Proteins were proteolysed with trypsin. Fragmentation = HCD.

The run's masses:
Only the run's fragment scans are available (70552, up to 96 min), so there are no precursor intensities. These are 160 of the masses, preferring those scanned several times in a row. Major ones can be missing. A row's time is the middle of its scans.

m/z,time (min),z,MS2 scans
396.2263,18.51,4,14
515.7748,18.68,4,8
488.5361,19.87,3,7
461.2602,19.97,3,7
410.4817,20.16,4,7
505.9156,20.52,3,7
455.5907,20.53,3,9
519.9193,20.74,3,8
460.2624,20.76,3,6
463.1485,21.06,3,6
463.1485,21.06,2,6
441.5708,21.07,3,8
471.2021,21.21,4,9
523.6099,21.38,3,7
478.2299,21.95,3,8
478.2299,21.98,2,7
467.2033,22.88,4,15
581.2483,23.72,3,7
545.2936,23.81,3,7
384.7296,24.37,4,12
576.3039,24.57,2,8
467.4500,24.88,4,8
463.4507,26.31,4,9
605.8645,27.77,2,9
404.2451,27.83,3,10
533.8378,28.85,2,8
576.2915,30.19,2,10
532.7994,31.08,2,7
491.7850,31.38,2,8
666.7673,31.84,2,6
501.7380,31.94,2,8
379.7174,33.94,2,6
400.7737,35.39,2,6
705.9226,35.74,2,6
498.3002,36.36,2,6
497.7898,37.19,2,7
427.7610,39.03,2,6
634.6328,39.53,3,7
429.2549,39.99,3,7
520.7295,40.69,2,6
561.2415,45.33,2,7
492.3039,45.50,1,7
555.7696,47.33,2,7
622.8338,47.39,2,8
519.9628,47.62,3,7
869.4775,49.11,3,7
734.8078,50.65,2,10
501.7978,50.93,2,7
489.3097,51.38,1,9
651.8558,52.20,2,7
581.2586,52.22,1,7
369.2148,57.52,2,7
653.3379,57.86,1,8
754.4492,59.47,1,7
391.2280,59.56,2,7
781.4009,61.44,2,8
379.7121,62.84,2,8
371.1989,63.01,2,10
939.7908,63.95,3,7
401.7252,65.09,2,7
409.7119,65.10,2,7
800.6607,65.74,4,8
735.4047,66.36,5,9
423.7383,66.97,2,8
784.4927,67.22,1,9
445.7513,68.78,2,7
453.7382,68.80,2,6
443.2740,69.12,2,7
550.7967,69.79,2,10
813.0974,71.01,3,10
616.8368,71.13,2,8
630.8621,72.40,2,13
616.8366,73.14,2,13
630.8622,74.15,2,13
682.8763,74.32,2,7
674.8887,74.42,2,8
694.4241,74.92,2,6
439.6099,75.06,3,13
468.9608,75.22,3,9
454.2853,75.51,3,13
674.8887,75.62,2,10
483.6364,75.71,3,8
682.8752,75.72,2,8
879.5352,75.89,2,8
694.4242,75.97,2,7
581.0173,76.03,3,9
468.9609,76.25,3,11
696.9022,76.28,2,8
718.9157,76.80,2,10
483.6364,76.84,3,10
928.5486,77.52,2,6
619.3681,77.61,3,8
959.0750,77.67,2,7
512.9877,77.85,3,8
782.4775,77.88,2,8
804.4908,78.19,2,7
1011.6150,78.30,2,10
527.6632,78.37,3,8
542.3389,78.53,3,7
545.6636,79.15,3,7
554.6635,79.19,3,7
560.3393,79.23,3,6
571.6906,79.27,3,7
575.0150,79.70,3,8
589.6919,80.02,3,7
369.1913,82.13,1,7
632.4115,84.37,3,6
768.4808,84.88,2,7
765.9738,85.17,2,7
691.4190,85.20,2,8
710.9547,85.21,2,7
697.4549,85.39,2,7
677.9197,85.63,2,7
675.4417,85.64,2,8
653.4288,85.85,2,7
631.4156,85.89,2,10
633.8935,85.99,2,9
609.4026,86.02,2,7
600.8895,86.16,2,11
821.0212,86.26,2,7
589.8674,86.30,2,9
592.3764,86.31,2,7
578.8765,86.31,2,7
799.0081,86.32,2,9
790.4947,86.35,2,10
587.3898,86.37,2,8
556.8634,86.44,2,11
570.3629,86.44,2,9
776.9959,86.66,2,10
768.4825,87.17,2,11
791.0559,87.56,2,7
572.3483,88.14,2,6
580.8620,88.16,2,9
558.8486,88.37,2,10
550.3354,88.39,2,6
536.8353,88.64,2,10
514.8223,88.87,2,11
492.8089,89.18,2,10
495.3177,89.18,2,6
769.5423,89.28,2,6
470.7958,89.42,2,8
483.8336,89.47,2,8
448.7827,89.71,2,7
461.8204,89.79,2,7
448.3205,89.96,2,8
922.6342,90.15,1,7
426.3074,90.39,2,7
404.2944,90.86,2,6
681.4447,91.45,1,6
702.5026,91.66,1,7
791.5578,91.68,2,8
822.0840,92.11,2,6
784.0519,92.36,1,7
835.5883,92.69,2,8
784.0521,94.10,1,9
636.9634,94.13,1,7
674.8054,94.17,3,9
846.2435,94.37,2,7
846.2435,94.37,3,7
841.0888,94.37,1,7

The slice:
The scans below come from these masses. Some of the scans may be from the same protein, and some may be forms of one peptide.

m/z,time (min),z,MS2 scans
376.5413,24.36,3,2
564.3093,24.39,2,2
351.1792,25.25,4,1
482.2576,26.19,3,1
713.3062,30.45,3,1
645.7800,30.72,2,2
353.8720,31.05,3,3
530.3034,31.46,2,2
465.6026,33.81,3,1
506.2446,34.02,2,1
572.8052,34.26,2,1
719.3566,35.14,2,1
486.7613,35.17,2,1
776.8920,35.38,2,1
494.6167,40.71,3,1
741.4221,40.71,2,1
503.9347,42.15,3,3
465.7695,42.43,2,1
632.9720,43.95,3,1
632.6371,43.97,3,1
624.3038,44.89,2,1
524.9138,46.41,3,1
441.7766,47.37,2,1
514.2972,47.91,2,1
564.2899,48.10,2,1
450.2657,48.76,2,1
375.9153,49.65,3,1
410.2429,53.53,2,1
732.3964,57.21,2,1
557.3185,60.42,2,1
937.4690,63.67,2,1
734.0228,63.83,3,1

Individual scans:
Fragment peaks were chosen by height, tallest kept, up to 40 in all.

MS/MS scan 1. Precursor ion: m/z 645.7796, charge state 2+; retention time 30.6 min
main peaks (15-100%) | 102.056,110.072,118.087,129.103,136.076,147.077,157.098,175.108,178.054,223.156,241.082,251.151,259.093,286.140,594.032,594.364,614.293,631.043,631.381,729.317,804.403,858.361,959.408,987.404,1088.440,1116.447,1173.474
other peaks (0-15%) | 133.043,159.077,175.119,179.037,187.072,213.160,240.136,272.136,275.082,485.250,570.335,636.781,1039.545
Potential peptides:
- DRVNEDEEEGV | high, 99%
Peak labels: immonium E at 102.06; y1 at 118.09; y2-18 at 157.10; internal EG-28 at 159.08; y2 at 175.11; internal EG at 187.07; internal EE-18 at 241.08; internal EE at 259.09; b2 at 272.14; y3-18 at 286.14; b4 at 485.25; b5 at 614.29; b6 at 729.32; b7 at 858.36; a8 at 959.41; b8 at 987.40; b9 at 1116.45; b10 at 1173.47

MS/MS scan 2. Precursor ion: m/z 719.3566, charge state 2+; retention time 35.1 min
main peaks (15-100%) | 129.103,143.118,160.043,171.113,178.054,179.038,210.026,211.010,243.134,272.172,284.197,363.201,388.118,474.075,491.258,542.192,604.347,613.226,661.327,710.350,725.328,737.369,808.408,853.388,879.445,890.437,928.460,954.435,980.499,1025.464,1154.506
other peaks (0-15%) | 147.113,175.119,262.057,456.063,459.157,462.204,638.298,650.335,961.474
Potential peptides:
- GIIEATQSM[+15.9949]GASTR | high, 99%
Peak labels: a2 at 143.12; b2 at 171.11; y1 at 175.12; b3 at 284.20; y3 at 363.20; y5 at 491.26; y6 at 638.30; y7-64 at 661.33; parent-18^2 at 710.35; y7 at 725.33; y8 at 853.39; y9-64 at 890.44; y9 at 954.44; y10-64 at 961.47; y10 at 1025.46; y11 at 1154.51

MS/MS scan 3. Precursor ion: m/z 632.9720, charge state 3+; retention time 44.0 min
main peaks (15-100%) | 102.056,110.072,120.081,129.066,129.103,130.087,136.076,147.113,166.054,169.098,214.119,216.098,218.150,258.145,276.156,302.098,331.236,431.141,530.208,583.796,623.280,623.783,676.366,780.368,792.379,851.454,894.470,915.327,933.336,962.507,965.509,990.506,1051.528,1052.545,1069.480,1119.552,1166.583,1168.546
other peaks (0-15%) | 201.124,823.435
Potential peptides:
- VN[+0.9840]GEEVVVNYTDKDGEK picked at isotope +1 | medium, 80%
- something unlisted | very low, 20%
Peak labels: immonium E at 102.06; y1-18 at 129.10; y1-17 at 130.09; immonium Y at 136.08; y1 at 147.11; y2-18 at 258.15; y2 at 276.16; internal N[+0.9840]GE at 302.10; internal N[+0.9840]GEE at 431.14; b5 at 530.21; y7 at 792.38; y9 at 1069.48; y10 at 1168.55

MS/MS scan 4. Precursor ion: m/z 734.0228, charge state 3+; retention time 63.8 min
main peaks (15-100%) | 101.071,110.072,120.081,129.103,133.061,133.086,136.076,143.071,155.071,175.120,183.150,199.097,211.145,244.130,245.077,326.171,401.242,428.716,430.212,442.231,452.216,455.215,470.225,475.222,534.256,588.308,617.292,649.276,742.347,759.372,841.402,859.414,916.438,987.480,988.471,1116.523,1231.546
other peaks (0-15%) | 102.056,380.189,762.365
Potential peptides:
- IM[+15.9949]DVLGNPIDEAGPIDTEER | high, 99%
Peak labels: immonium E at 102.06; y1 at 175.12; internal PI-28 at 183.15; internal PI at 211.15; internal DE at 245.08; internal PID at 326.17; y7^2 at 430.21; internal PIDE at 455.22; b4 at 475.22; y4 at 534.26; b5 at 588.31; y5 at 649.28; b7-17 at 742.35; b7 at 759.37; y6 at 762.37; y7-18 at 841.40; y7 at 859.41; y8 at 916.44; y9 at 987.48; y10 at 1116.52; y11 at 1231.55

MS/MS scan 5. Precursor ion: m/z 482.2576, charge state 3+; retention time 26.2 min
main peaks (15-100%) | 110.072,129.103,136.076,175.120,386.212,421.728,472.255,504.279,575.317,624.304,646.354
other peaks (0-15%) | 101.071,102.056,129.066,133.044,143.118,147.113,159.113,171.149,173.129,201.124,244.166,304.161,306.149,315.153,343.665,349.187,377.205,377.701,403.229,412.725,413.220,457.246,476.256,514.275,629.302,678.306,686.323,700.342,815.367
Potential peptides:
- RNDKDGIAATVER | high, 99%
Peak labels: immonium E at 102.06; y1 at 175.12; y2 at 304.16; b5-18^2 at 306.15; b5^2 at 315.15; b6^2 at 343.67; y3 at 403.23; y9-18^2 at 457.25; parent-18^3 at 476.26; y4 at 504.28; b4 at 514.28; y5 at 575.32; b5 at 629.30; y6 at 646.35; b6 at 686.32

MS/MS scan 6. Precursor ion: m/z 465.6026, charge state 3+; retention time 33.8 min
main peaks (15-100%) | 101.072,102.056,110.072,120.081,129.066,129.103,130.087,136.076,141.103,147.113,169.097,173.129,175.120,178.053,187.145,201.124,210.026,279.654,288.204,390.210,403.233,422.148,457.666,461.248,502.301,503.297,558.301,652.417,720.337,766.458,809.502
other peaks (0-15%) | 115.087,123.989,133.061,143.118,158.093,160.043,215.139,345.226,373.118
Potential peptides:
- TLRPALNAPATGGR | high, 99%
Peak labels: y1-17 at 158.09; y1 at 175.12; a2 at 187.15; b2 at 215.14; y6^2 at 279.65; y4 at 390.21; y5 at 461.25; b10^2 at 503.30; y6 at 558.30; b6 at 652.42; b7 at 766.46

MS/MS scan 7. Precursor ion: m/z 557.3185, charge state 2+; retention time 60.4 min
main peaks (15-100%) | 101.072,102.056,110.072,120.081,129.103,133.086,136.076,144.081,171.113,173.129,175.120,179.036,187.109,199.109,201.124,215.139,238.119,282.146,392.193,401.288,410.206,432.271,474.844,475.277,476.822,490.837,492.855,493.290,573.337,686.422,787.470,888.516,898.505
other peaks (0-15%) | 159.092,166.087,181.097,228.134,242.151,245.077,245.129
Potential peptides:
- AGPTTLGDLLR | high, 99%
Peak labels: a2 at 101.07; y1 at 175.12; y3 at 401.29; b5-18 at 410.21; y9^2 at 493.29; y5 at 573.34; y6 at 686.42; y7 at 787.47; y8 at 888.52

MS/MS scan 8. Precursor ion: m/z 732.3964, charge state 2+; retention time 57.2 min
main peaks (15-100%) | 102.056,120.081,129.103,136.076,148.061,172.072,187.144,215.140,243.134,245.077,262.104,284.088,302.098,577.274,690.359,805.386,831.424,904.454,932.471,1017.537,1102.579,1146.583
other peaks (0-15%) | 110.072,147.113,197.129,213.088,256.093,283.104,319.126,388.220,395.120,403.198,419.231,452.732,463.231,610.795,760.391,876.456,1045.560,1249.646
Potential peptides:
- LTFGLTAQQDEIK | high, 99%
Peak labels: immonium E at 102.06; immonium F at 120.08; y1-18 at 129.10; y1 at 147.11; a2 at 187.14; b2-18 at 197.13; b2 at 215.14; b4 at 419.23; y6 at 760.39; y7 at 831.42; y8 at 932.47; y9 at 1045.56; y10 at 1102.58; y11 at 1249.65

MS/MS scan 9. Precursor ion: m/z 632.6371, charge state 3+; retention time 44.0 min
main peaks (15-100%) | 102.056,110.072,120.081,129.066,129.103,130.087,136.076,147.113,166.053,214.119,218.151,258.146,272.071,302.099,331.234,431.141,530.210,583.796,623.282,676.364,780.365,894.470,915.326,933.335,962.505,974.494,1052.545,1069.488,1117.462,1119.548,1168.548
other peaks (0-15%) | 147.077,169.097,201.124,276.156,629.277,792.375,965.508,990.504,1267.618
Potential peptides:
- VN[+0.9840]GEEVVVNYTDKDGEK | low, 55%
- something unlisted | low, 45%
Peak labels: immonium E at 102.06; y1-18 at 129.10; y1-17 at 130.09; immonium Y at 136.08; y1 at 147.11; y2-18 at 258.15; y2 at 276.16; internal N[+0.9840]GE at 302.10; internal N[+0.9840]GEE at 431.14; b5 at 530.21; b6 at 629.28; y7 at 792.38; y9 at 1069.49; y10 at 1168.55; y11 at 1267.62

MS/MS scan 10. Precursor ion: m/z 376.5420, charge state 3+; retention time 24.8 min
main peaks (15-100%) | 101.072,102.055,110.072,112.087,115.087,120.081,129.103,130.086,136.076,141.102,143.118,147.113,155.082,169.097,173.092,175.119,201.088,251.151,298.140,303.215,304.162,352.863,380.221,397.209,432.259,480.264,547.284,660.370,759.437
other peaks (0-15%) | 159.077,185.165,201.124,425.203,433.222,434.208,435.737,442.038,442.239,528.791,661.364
Potential peptides:
- APAEVIDKER | high, 99%
Peak labels: immonium E at 102.06; immonium R-17 at 112.09; a2 at 141.10; b2 at 169.10; y1 at 175.12; internal PAE at 298.14; y2 at 304.16; y9^3 at 352.86; y6^2 at 380.22; internal PAEV at 397.21; y3 at 432.26; y7-18^2 at 435.74; y8^2 at 480.26; y9^2 at 528.79; y4 at 547.28; y5 at 660.37; y6 at 759.44

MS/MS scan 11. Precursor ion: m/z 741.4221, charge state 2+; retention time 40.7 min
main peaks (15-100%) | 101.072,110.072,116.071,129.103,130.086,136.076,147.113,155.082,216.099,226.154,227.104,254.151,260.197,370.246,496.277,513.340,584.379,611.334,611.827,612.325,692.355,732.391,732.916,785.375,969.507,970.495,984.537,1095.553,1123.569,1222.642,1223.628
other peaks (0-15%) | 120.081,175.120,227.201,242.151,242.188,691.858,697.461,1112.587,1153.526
Potential peptides:
- KLQQGDDLAPGVLK | high, 99%
Peak labels: immonium Q at 101.07; y1-18 at 129.10; y1-17 at 130.09; y1 at 147.11; internal PG at 155.08; internal LQ at 242.15; b2 at 242.19; internal PGV at 254.15; y2 at 260.20; b3 at 370.25; y5 at 513.34; y6 at 584.38; b12^2 at 611.83; y12-17^2 at 612.33; y7 at 697.46; parent-17^2 at 732.92; b7 at 785.38; b9 at 969.51; y10 at 984.54; y11 at 1112.59; b11 at 1123.57; b12 at 1222.64; y12-17 at 1223.63

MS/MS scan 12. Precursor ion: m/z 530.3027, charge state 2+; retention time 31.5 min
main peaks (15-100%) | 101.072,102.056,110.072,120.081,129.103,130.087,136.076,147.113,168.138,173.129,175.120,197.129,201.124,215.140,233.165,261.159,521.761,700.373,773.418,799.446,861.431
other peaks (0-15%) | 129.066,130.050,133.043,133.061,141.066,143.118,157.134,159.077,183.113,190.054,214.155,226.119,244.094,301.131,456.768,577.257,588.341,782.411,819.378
Potential peptides:
- FLVARPDNK | high, 99%
Peak labels: immonium F at 120.08; y1-18 at 129.10; y1-17 at 130.09; y1 at 147.11; a2 at 233.17; b2 at 261.16; y8^2 at 456.77; y6 at 700.37; b7-17 at 782.41; b7 at 799.45

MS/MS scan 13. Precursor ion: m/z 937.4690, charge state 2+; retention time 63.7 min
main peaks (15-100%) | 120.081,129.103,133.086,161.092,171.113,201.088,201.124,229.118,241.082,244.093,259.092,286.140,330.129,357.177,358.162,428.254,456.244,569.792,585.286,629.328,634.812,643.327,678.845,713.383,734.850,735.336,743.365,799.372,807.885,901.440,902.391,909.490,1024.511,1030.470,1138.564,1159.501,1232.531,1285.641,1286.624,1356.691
Potential peptides:
- VGEGIEKPVDNFAEEVAA | high, 99%
Peak labels: immonium F at 120.08; a2 at 129.10; y2 at 161.09; internal GI at 171.11; internal AE at 201.09; internal EV-28 at 201.12; internal EV at 229.12; internal EE-18 at 241.08; internal GEG at 244.09; internal EE at 259.09; b3 at 286.14; internal AEE at 330.13; internal GEGI at 357.18; internal EEV at 358.16; b5 at 456.24; b11^2 at 569.79; b6 at 585.29; b12-17^2 at 634.81; b12^2 at 643.33; b13^2 at 678.85; b7 at 713.38; b14-17^2 at 734.85; b14^2 at 743.37; b15-17^2 at 799.37; b15^2 at 807.89; b9 at 909.49; b11 at 1138.56; b12 at 1285.64; b13 at 1356.69

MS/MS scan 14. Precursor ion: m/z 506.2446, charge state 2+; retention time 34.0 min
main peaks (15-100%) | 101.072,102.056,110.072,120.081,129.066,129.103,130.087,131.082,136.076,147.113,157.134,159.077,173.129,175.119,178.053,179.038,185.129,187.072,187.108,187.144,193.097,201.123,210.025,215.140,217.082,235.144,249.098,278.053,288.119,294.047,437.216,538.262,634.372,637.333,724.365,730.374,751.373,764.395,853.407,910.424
Potential peptides:
- TGESVTFDR | high, 99%
Peak labels: immonium E at 102.06; immonium F at 120.08; a2 at 131.08; b2 at 159.08; y1 at 175.12; b3 at 288.12; y3 at 437.22; y4 at 538.26; y5 at 637.33; y6 at 724.37; y7 at 853.41; y8 at 910.42

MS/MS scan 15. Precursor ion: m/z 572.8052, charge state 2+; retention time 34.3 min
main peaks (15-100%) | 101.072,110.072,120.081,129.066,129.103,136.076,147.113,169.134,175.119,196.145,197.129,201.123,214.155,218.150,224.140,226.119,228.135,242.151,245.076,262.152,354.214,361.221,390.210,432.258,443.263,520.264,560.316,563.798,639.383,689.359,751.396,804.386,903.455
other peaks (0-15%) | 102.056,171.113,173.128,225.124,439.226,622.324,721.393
Potential peptides:
- QLVDEQAVSR | high, 99%
Peak labels: a1 at 101.07; immonium E at 102.06; internal AV at 171.11; y1 at 175.12; a2 at 214.16; b2-18 at 224.14; b2-17 at 225.12; b2 at 242.15; internal DE at 245.08; y2 at 262.15; y3 at 361.22; y4 at 432.26; y5 at 560.32; parent-18^2 at 563.80; y6 at 689.36; y7 at 804.39; y8 at 903.46

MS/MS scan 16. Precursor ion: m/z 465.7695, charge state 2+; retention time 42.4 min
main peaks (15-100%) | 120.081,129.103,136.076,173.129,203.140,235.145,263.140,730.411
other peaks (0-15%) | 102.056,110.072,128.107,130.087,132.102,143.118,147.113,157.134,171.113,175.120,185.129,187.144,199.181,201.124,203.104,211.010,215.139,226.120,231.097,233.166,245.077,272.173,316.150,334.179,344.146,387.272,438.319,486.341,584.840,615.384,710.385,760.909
Potential peptides:
- SIDEVIVR | high, 99%
Peak labels: immonium E at 102.06; a2 at 173.13; y1 at 175.12; b2 at 201.12; b3 at 316.15; internal DEV at 344.15; y3 at 387.27; y4 at 486.34; y5 at 615.38; y6 at 730.41

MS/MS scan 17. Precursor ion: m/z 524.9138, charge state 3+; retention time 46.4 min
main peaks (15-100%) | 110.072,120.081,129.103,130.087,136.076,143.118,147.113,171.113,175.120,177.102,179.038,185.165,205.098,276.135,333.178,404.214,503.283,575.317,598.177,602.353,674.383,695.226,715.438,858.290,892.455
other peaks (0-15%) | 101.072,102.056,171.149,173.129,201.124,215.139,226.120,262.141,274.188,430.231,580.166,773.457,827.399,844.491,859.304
Potential peptides:
- HDDDDPYLVVAADK | high, 99%
Peak labels: immonium H at 110.07; y1-18 at 129.10; y1-17 at 130.09; immonium Y at 136.08; internal VA-28 at 143.12; y1 at 147.11; internal VA at 171.11; y2 at 262.14; y3 at 333.18; y4 at 404.21; y5 at 503.28; b5-18 at 580.17; b5 at 598.18; y6 at 602.35; b6 at 695.23; y7 at 715.44; b7 at 858.29

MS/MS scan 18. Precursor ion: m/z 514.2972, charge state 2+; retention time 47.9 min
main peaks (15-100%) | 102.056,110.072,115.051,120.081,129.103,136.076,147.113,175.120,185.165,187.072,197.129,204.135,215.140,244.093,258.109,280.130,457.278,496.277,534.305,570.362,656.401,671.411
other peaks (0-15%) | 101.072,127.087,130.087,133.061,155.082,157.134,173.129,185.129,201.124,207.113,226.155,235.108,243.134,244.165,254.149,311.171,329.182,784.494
Potential peptides:
- GGEITLPGVGK | high, 99%
Peak labels: immonium E at 102.06; b2 at 115.05; y1-18 at 129.10; y1-17 at 130.09; y1 at 147.11; y2 at 204.14; b3 at 244.09; internal PGV at 254.15; internal PGVG at 311.17; y5 at 457.28; y6 at 570.36; y7 at 671.41; y8 at 784.49

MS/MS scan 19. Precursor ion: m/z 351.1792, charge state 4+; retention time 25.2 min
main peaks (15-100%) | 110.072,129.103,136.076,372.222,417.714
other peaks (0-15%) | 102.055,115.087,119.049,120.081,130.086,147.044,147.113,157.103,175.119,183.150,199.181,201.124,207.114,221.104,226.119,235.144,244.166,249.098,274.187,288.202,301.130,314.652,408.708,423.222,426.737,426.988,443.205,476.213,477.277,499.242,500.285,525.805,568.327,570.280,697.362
Potential peptides:
- VYAAYHEAVNHK | high, 99%
Peak labels: immonium E at 102.06; immonium H at 110.07; y1-18 at 129.10; y1-17 at 130.09; immonium Y at 136.08; y1 at 147.11; a2 at 235.14; internal YH at 301.13; y7-18^2 at 408.71; y7^2 at 417.71; internal AAYH at 443.21; y8^2 at 499.24; y5 at 568.33; y10^2 at 570.28; y6 at 697.36

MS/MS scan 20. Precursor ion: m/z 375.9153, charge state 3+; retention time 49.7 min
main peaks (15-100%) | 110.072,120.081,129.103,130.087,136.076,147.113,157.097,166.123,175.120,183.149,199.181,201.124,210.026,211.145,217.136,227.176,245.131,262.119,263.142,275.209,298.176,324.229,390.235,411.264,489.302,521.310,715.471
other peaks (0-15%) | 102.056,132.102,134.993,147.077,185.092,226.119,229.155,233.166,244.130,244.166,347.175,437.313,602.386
Potential peptides:
- SPLILLVDKK | high, 99%
Peak labels: y1-18 at 129.10; y1-17 at 130.09; y1 at 147.11; a2 at 157.10; b2 at 185.09; y2 at 275.21; b3 at 298.18; internal PLI at 324.23; y3 at 390.24; b4 at 411.26; internal PLIL at 437.31; y4 at 489.30; y5 at 602.39; y6 at 715.47

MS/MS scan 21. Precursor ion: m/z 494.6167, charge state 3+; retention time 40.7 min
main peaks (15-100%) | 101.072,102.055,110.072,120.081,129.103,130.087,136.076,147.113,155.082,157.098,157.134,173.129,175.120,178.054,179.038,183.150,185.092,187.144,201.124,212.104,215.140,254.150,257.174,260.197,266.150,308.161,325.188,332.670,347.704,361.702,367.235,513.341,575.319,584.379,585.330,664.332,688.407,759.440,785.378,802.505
Same neutral mass as scan 11, at another charge and at about the same time. Shared peaks include that scan's b7, y1, y2, y5 and y6.
Potential peptides:
- KLQQGDDLAPGVLK | fairly high, 90%
Peak labels: immonium Q at 101.07; y1-18 at 129.10; y1-17 at 130.09; y1 at 147.11; internal PGV at 254.15; y5^2 at 257.17; y2 at 260.20; internal APGV at 325.19; internal PGVL at 367.24; y5 at 513.34; y6 at 584.38; b7 at 785.38

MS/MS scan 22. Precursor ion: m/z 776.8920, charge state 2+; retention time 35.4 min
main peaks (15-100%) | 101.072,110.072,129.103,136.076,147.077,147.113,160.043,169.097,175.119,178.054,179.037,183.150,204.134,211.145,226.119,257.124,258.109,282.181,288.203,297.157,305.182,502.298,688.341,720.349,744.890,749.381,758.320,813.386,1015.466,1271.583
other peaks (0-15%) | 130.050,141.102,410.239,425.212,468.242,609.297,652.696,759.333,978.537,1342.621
Potential peptides:
- LPAGAQTTPM[+15.9949]TYTGK | high, 99%
Peak labels: immonium Q at 101.07; y1-18 at 129.10; immonium Y at 136.08; y1 at 147.11; a2 at 183.15; y2 at 204.13; b2 at 211.15; internal PAG at 226.12; internal GAQ at 257.12; b3 at 282.18; internal PAGA at 297.16; y3 at 305.18; b5 at 410.24; internal PAGAQ at 425.21; y4 at 468.24; y14-64^2 at 688.34; y14^2 at 720.35; parent-64^2 at 744.89; y7-64 at 749.38; y7 at 813.39; y9 at 1015.47; y12 at 1271.58; y13 at 1342.62

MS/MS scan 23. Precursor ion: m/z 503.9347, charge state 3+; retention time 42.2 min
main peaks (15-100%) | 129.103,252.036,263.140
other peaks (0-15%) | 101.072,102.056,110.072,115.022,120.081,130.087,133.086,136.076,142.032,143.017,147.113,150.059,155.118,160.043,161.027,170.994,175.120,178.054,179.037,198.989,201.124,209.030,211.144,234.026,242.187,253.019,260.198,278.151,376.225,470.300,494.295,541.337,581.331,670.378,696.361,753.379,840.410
Potential peptides:
- KVEIAESGDSSFIK | fairly high, 90%
Peak labels: immonium E at 102.06; immonium F at 120.08; y1-18 at 129.10; y1-17 at 130.09; y1 at 147.11; b2-17 at 211.14; y2-18 at 242.19; y2 at 260.20; b4 at 470.30; y4 at 494.30; b5 at 541.34; y5 at 581.33; b6 at 670.38; y6 at 696.36; y7 at 753.38; y8 at 840.41

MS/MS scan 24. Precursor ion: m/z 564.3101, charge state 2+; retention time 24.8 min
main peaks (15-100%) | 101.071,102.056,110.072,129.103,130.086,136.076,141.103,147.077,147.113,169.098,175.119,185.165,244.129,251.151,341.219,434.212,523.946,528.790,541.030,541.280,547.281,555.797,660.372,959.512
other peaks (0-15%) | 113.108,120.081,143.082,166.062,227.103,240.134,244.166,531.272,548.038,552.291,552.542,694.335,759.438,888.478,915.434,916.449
The same neutral mass as scan 10, at another charge and at about the same time. Recurring here: that scan's b2, y1, y4, y5, y6 and y9^2.
Potential peptides:
- APAEVIDKER | high, 99%
Peak labels: immonium E at 102.06; a2 at 141.10; b2 at 169.10; y1 at 175.12; b3 at 240.13; y9^2 at 528.79; y4 at 547.28; parent-17^2 at 555.80; y5 at 660.37; y6 at 759.44; y7 at 888.48; y8 at 959.51

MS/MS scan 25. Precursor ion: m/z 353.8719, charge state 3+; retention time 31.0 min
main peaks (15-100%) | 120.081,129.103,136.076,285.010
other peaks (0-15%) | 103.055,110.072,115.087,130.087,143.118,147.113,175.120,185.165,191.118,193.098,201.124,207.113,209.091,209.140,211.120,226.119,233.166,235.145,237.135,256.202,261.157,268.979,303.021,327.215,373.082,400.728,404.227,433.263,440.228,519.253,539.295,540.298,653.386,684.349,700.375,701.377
Potential peptides:
- FLVARPDNK | low, 40%
- something unlisted | low, 60%
Peak labels: immonium F at 120.08; y1-18 at 129.10; y1-17 at 130.09; y1 at 147.11; a2 at 233.17; b2 at 261.16; internal VAR at 327.22; internal ARPD at 440.23; y6 at 700.38

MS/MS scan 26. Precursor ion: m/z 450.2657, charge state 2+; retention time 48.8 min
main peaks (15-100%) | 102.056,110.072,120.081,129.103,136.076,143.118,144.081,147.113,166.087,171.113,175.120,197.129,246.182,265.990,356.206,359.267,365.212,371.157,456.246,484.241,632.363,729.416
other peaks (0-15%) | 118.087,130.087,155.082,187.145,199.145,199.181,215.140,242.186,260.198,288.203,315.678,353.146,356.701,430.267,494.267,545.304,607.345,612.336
Potential peptides:
- GIPGTDIKV | high, 99%
Peak labels: y1 at 118.09; a2 at 143.12; b2 at 171.11; y2 at 246.18; y7-18^2 at 356.21; y7-17^2 at 356.70; y3 at 359.27; y7^2 at 365.21; internal PGTD at 371.16; internal PGTDI at 484.24; internal PGTDIK at 612.34; y6 at 632.36; y7 at 729.42

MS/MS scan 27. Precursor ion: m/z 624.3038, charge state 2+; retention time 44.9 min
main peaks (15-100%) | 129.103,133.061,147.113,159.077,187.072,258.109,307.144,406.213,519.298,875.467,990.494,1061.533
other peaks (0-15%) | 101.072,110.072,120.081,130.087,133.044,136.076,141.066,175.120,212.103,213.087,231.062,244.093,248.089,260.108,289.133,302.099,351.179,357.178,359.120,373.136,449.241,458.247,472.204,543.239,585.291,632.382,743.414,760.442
Potential peptides:
- DAADDQLLVC[+57.0215]K | high, 99%
Peak labels: immonium Q at 101.07; y1-18 at 129.10; y1-17 at 130.09; immonium C(cam) at 133.04; y1 at 147.11; a2 at 159.08; b2 at 187.07; internal DD at 231.06; internal DQ at 244.09; b3 at 258.11; internal VC[+57.0215] at 260.11; y2-18 at 289.13; internal ADD at 302.10; y2 at 307.14; internal DQL at 357.18; internal DDQ at 359.12; b4 at 373.14; y3 at 406.21; internal DDQL at 472.20; y4 at 519.30; y5 at 632.38; y6-17 at 743.41; y6 at 760.44; y7 at 875.47; y8 at 990.49; y9 at 1061.53

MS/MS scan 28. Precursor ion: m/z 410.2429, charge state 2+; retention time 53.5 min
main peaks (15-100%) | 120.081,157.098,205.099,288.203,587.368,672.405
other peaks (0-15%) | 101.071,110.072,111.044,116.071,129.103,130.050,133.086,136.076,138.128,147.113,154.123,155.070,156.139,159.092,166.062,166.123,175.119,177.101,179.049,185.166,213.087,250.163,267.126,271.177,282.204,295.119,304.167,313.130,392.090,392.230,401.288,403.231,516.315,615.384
Potential peptides:
- FGVIDIR | high, 99%
Peak labels: immonium F at 120.08; internal GV-28 at 129.10; internal GV at 157.10; y1 at 175.12; a2 at 177.10; b2 at 205.10; y2-17 at 271.18; y2 at 288.20; b3 at 304.17; y3 at 403.23; y4 at 516.32; y5 at 615.38; y6 at 672.41

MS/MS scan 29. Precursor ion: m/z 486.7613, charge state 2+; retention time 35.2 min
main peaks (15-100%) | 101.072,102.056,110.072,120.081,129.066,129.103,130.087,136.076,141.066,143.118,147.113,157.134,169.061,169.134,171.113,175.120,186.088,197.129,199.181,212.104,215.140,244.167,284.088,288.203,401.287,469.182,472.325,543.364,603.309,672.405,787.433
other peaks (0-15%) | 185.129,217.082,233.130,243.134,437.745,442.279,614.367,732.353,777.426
Potential peptides:
- GQDEAAILR | high, 99%
Peak labels: immonium Q at 101.07; immonium E at 102.06; internal AI-28 at 157.13; b2-17 at 169.06; y1 at 175.12; internal AI at 185.13; b2 at 186.09; b3-17 at 284.09; y2 at 288.20; y3 at 401.29; y4 at 472.33; y5 at 543.36; y6 at 672.41; y7 at 787.43

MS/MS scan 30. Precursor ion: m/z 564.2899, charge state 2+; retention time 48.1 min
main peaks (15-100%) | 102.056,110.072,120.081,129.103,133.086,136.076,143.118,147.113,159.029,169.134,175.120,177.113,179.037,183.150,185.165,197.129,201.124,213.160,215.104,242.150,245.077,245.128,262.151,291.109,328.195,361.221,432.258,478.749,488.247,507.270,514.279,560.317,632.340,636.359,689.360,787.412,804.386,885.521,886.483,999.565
Relative to scan 15, the neutral mass is about 17.03 Da lighter. Recurring here: scan 15's y1, y2, y3, y4, y5, y6 and y7.
Potential peptides:
- [-17.0265]-QLVDEQAVSR | high, 99%
Peak labels: immonium E at 102.06; y1 at 175.12; a2 at 197.13; y2-17 at 245.13; y2 at 262.15; y3 at 361.22; y4 at 432.26; y5 at 560.32; y6 at 689.36; y7 at 804.39

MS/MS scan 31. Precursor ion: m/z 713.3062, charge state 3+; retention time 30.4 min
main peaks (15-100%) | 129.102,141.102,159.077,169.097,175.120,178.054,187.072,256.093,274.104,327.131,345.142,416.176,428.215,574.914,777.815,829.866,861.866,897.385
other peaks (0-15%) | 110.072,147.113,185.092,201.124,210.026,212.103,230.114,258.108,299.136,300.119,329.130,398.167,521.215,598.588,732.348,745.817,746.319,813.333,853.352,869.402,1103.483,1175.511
Potential peptides:
- DASAAPAC[+57.0215]GYASM[+15.9949]HAEQQEK | high, 99%
Peak labels: immonium H at 110.07; y1-18 at 129.10; internal AP-28 at 141.10; y1 at 147.11; a2 at 159.08; internal AP at 169.10; b2 at 187.07; internal ASA-18 at 212.10; internal ASA at 230.11; b3-18 at 256.09; internal EQ at 258.11; b3 at 274.10; b4-18 at 327.13; internal PAC[+57.0215] at 329.13; b4 at 345.14; b5-18 at 398.17; b5 at 416.18; y6 at 732.35; y13-64^2 at 745.82; y13-64^2 M+1 at 746.32; y13^2 at 777.82; y14^2 at 813.33; y15-64^2 at 829.87; y15-17^2 at 853.35; y15^2 at 861.87; y7 at 869.40; y16^2 at 897.39; y9 at 1103.48

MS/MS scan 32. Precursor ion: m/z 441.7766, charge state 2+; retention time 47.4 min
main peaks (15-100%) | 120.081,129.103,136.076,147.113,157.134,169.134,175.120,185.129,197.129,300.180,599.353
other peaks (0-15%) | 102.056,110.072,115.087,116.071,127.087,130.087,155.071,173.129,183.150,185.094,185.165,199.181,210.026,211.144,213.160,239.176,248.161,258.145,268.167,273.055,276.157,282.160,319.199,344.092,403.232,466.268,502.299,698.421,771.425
Potential peptides:
- LAVPVIDR | high, 99%
Peak labels: a2 at 157.13; internal VP-28 at 169.13; y1 at 175.12; b2 at 185.13; internal VI-28 at 185.17; internal VP at 197.13; internal VI at 213.16; internal AVP at 268.17; y5^2 at 300.18; y3 at 403.23; y4 at 502.30; y5 at 599.35; y6 at 698.42

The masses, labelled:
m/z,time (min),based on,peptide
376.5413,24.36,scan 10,APAEVIDKER
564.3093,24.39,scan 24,APAEVIDKER
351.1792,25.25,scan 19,VYAAYHEAVNHK
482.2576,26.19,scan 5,RNDKDGIAATVER
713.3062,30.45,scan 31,DASAAPAC[+57.0215]GYASM[+15.9949]HAEQQEK
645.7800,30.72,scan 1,DRVNEDEEEGV
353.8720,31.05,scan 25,FLVARPDNK (only a guess)
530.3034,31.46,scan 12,FLVARPDNK
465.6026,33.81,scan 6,TLRPALNAPATGGR
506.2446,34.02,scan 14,TGESVTFDR
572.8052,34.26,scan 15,QLVDEQAVSR
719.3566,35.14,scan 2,GIIEATQSM[+15.9949]GASTR
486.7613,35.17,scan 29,GQDEAAILR
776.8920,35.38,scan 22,LPAGAQTTPM[+15.9949]TYTGK
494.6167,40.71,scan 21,KLQQGDDLAPGVLK
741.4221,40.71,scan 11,KLQQGDDLAPGVLK
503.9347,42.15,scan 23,KVEIAESGDSSFIK
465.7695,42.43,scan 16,SIDEVIVR
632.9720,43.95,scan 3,VN[+0.9840]GEEVVVNYTDKDGEK picked at isotope +1 (uncertain)
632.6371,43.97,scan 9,VN[+0.9840]GEEVVVNYTDKDGEK (uncertain)
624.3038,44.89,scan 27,DAADDQLLVC[+57.0215]K
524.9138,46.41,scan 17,HDDDDPYLVVAADK
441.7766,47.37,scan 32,LAVPVIDR
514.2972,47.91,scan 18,GGEITLPGVGK
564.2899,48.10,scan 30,[-17.0265]-QLVDEQAVSR
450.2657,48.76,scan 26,GIPGTDIKV
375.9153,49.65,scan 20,SPLILLVDKK
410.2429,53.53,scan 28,FGVIDIR
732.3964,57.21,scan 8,LTFGLTAQQDEIK
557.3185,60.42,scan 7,AGPTTLGDLLR
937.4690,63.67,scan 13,VGEGIEKPVDNFAEEVAA
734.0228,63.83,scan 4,IM[+15.9949]DVLGNPIDEAGPIDTEER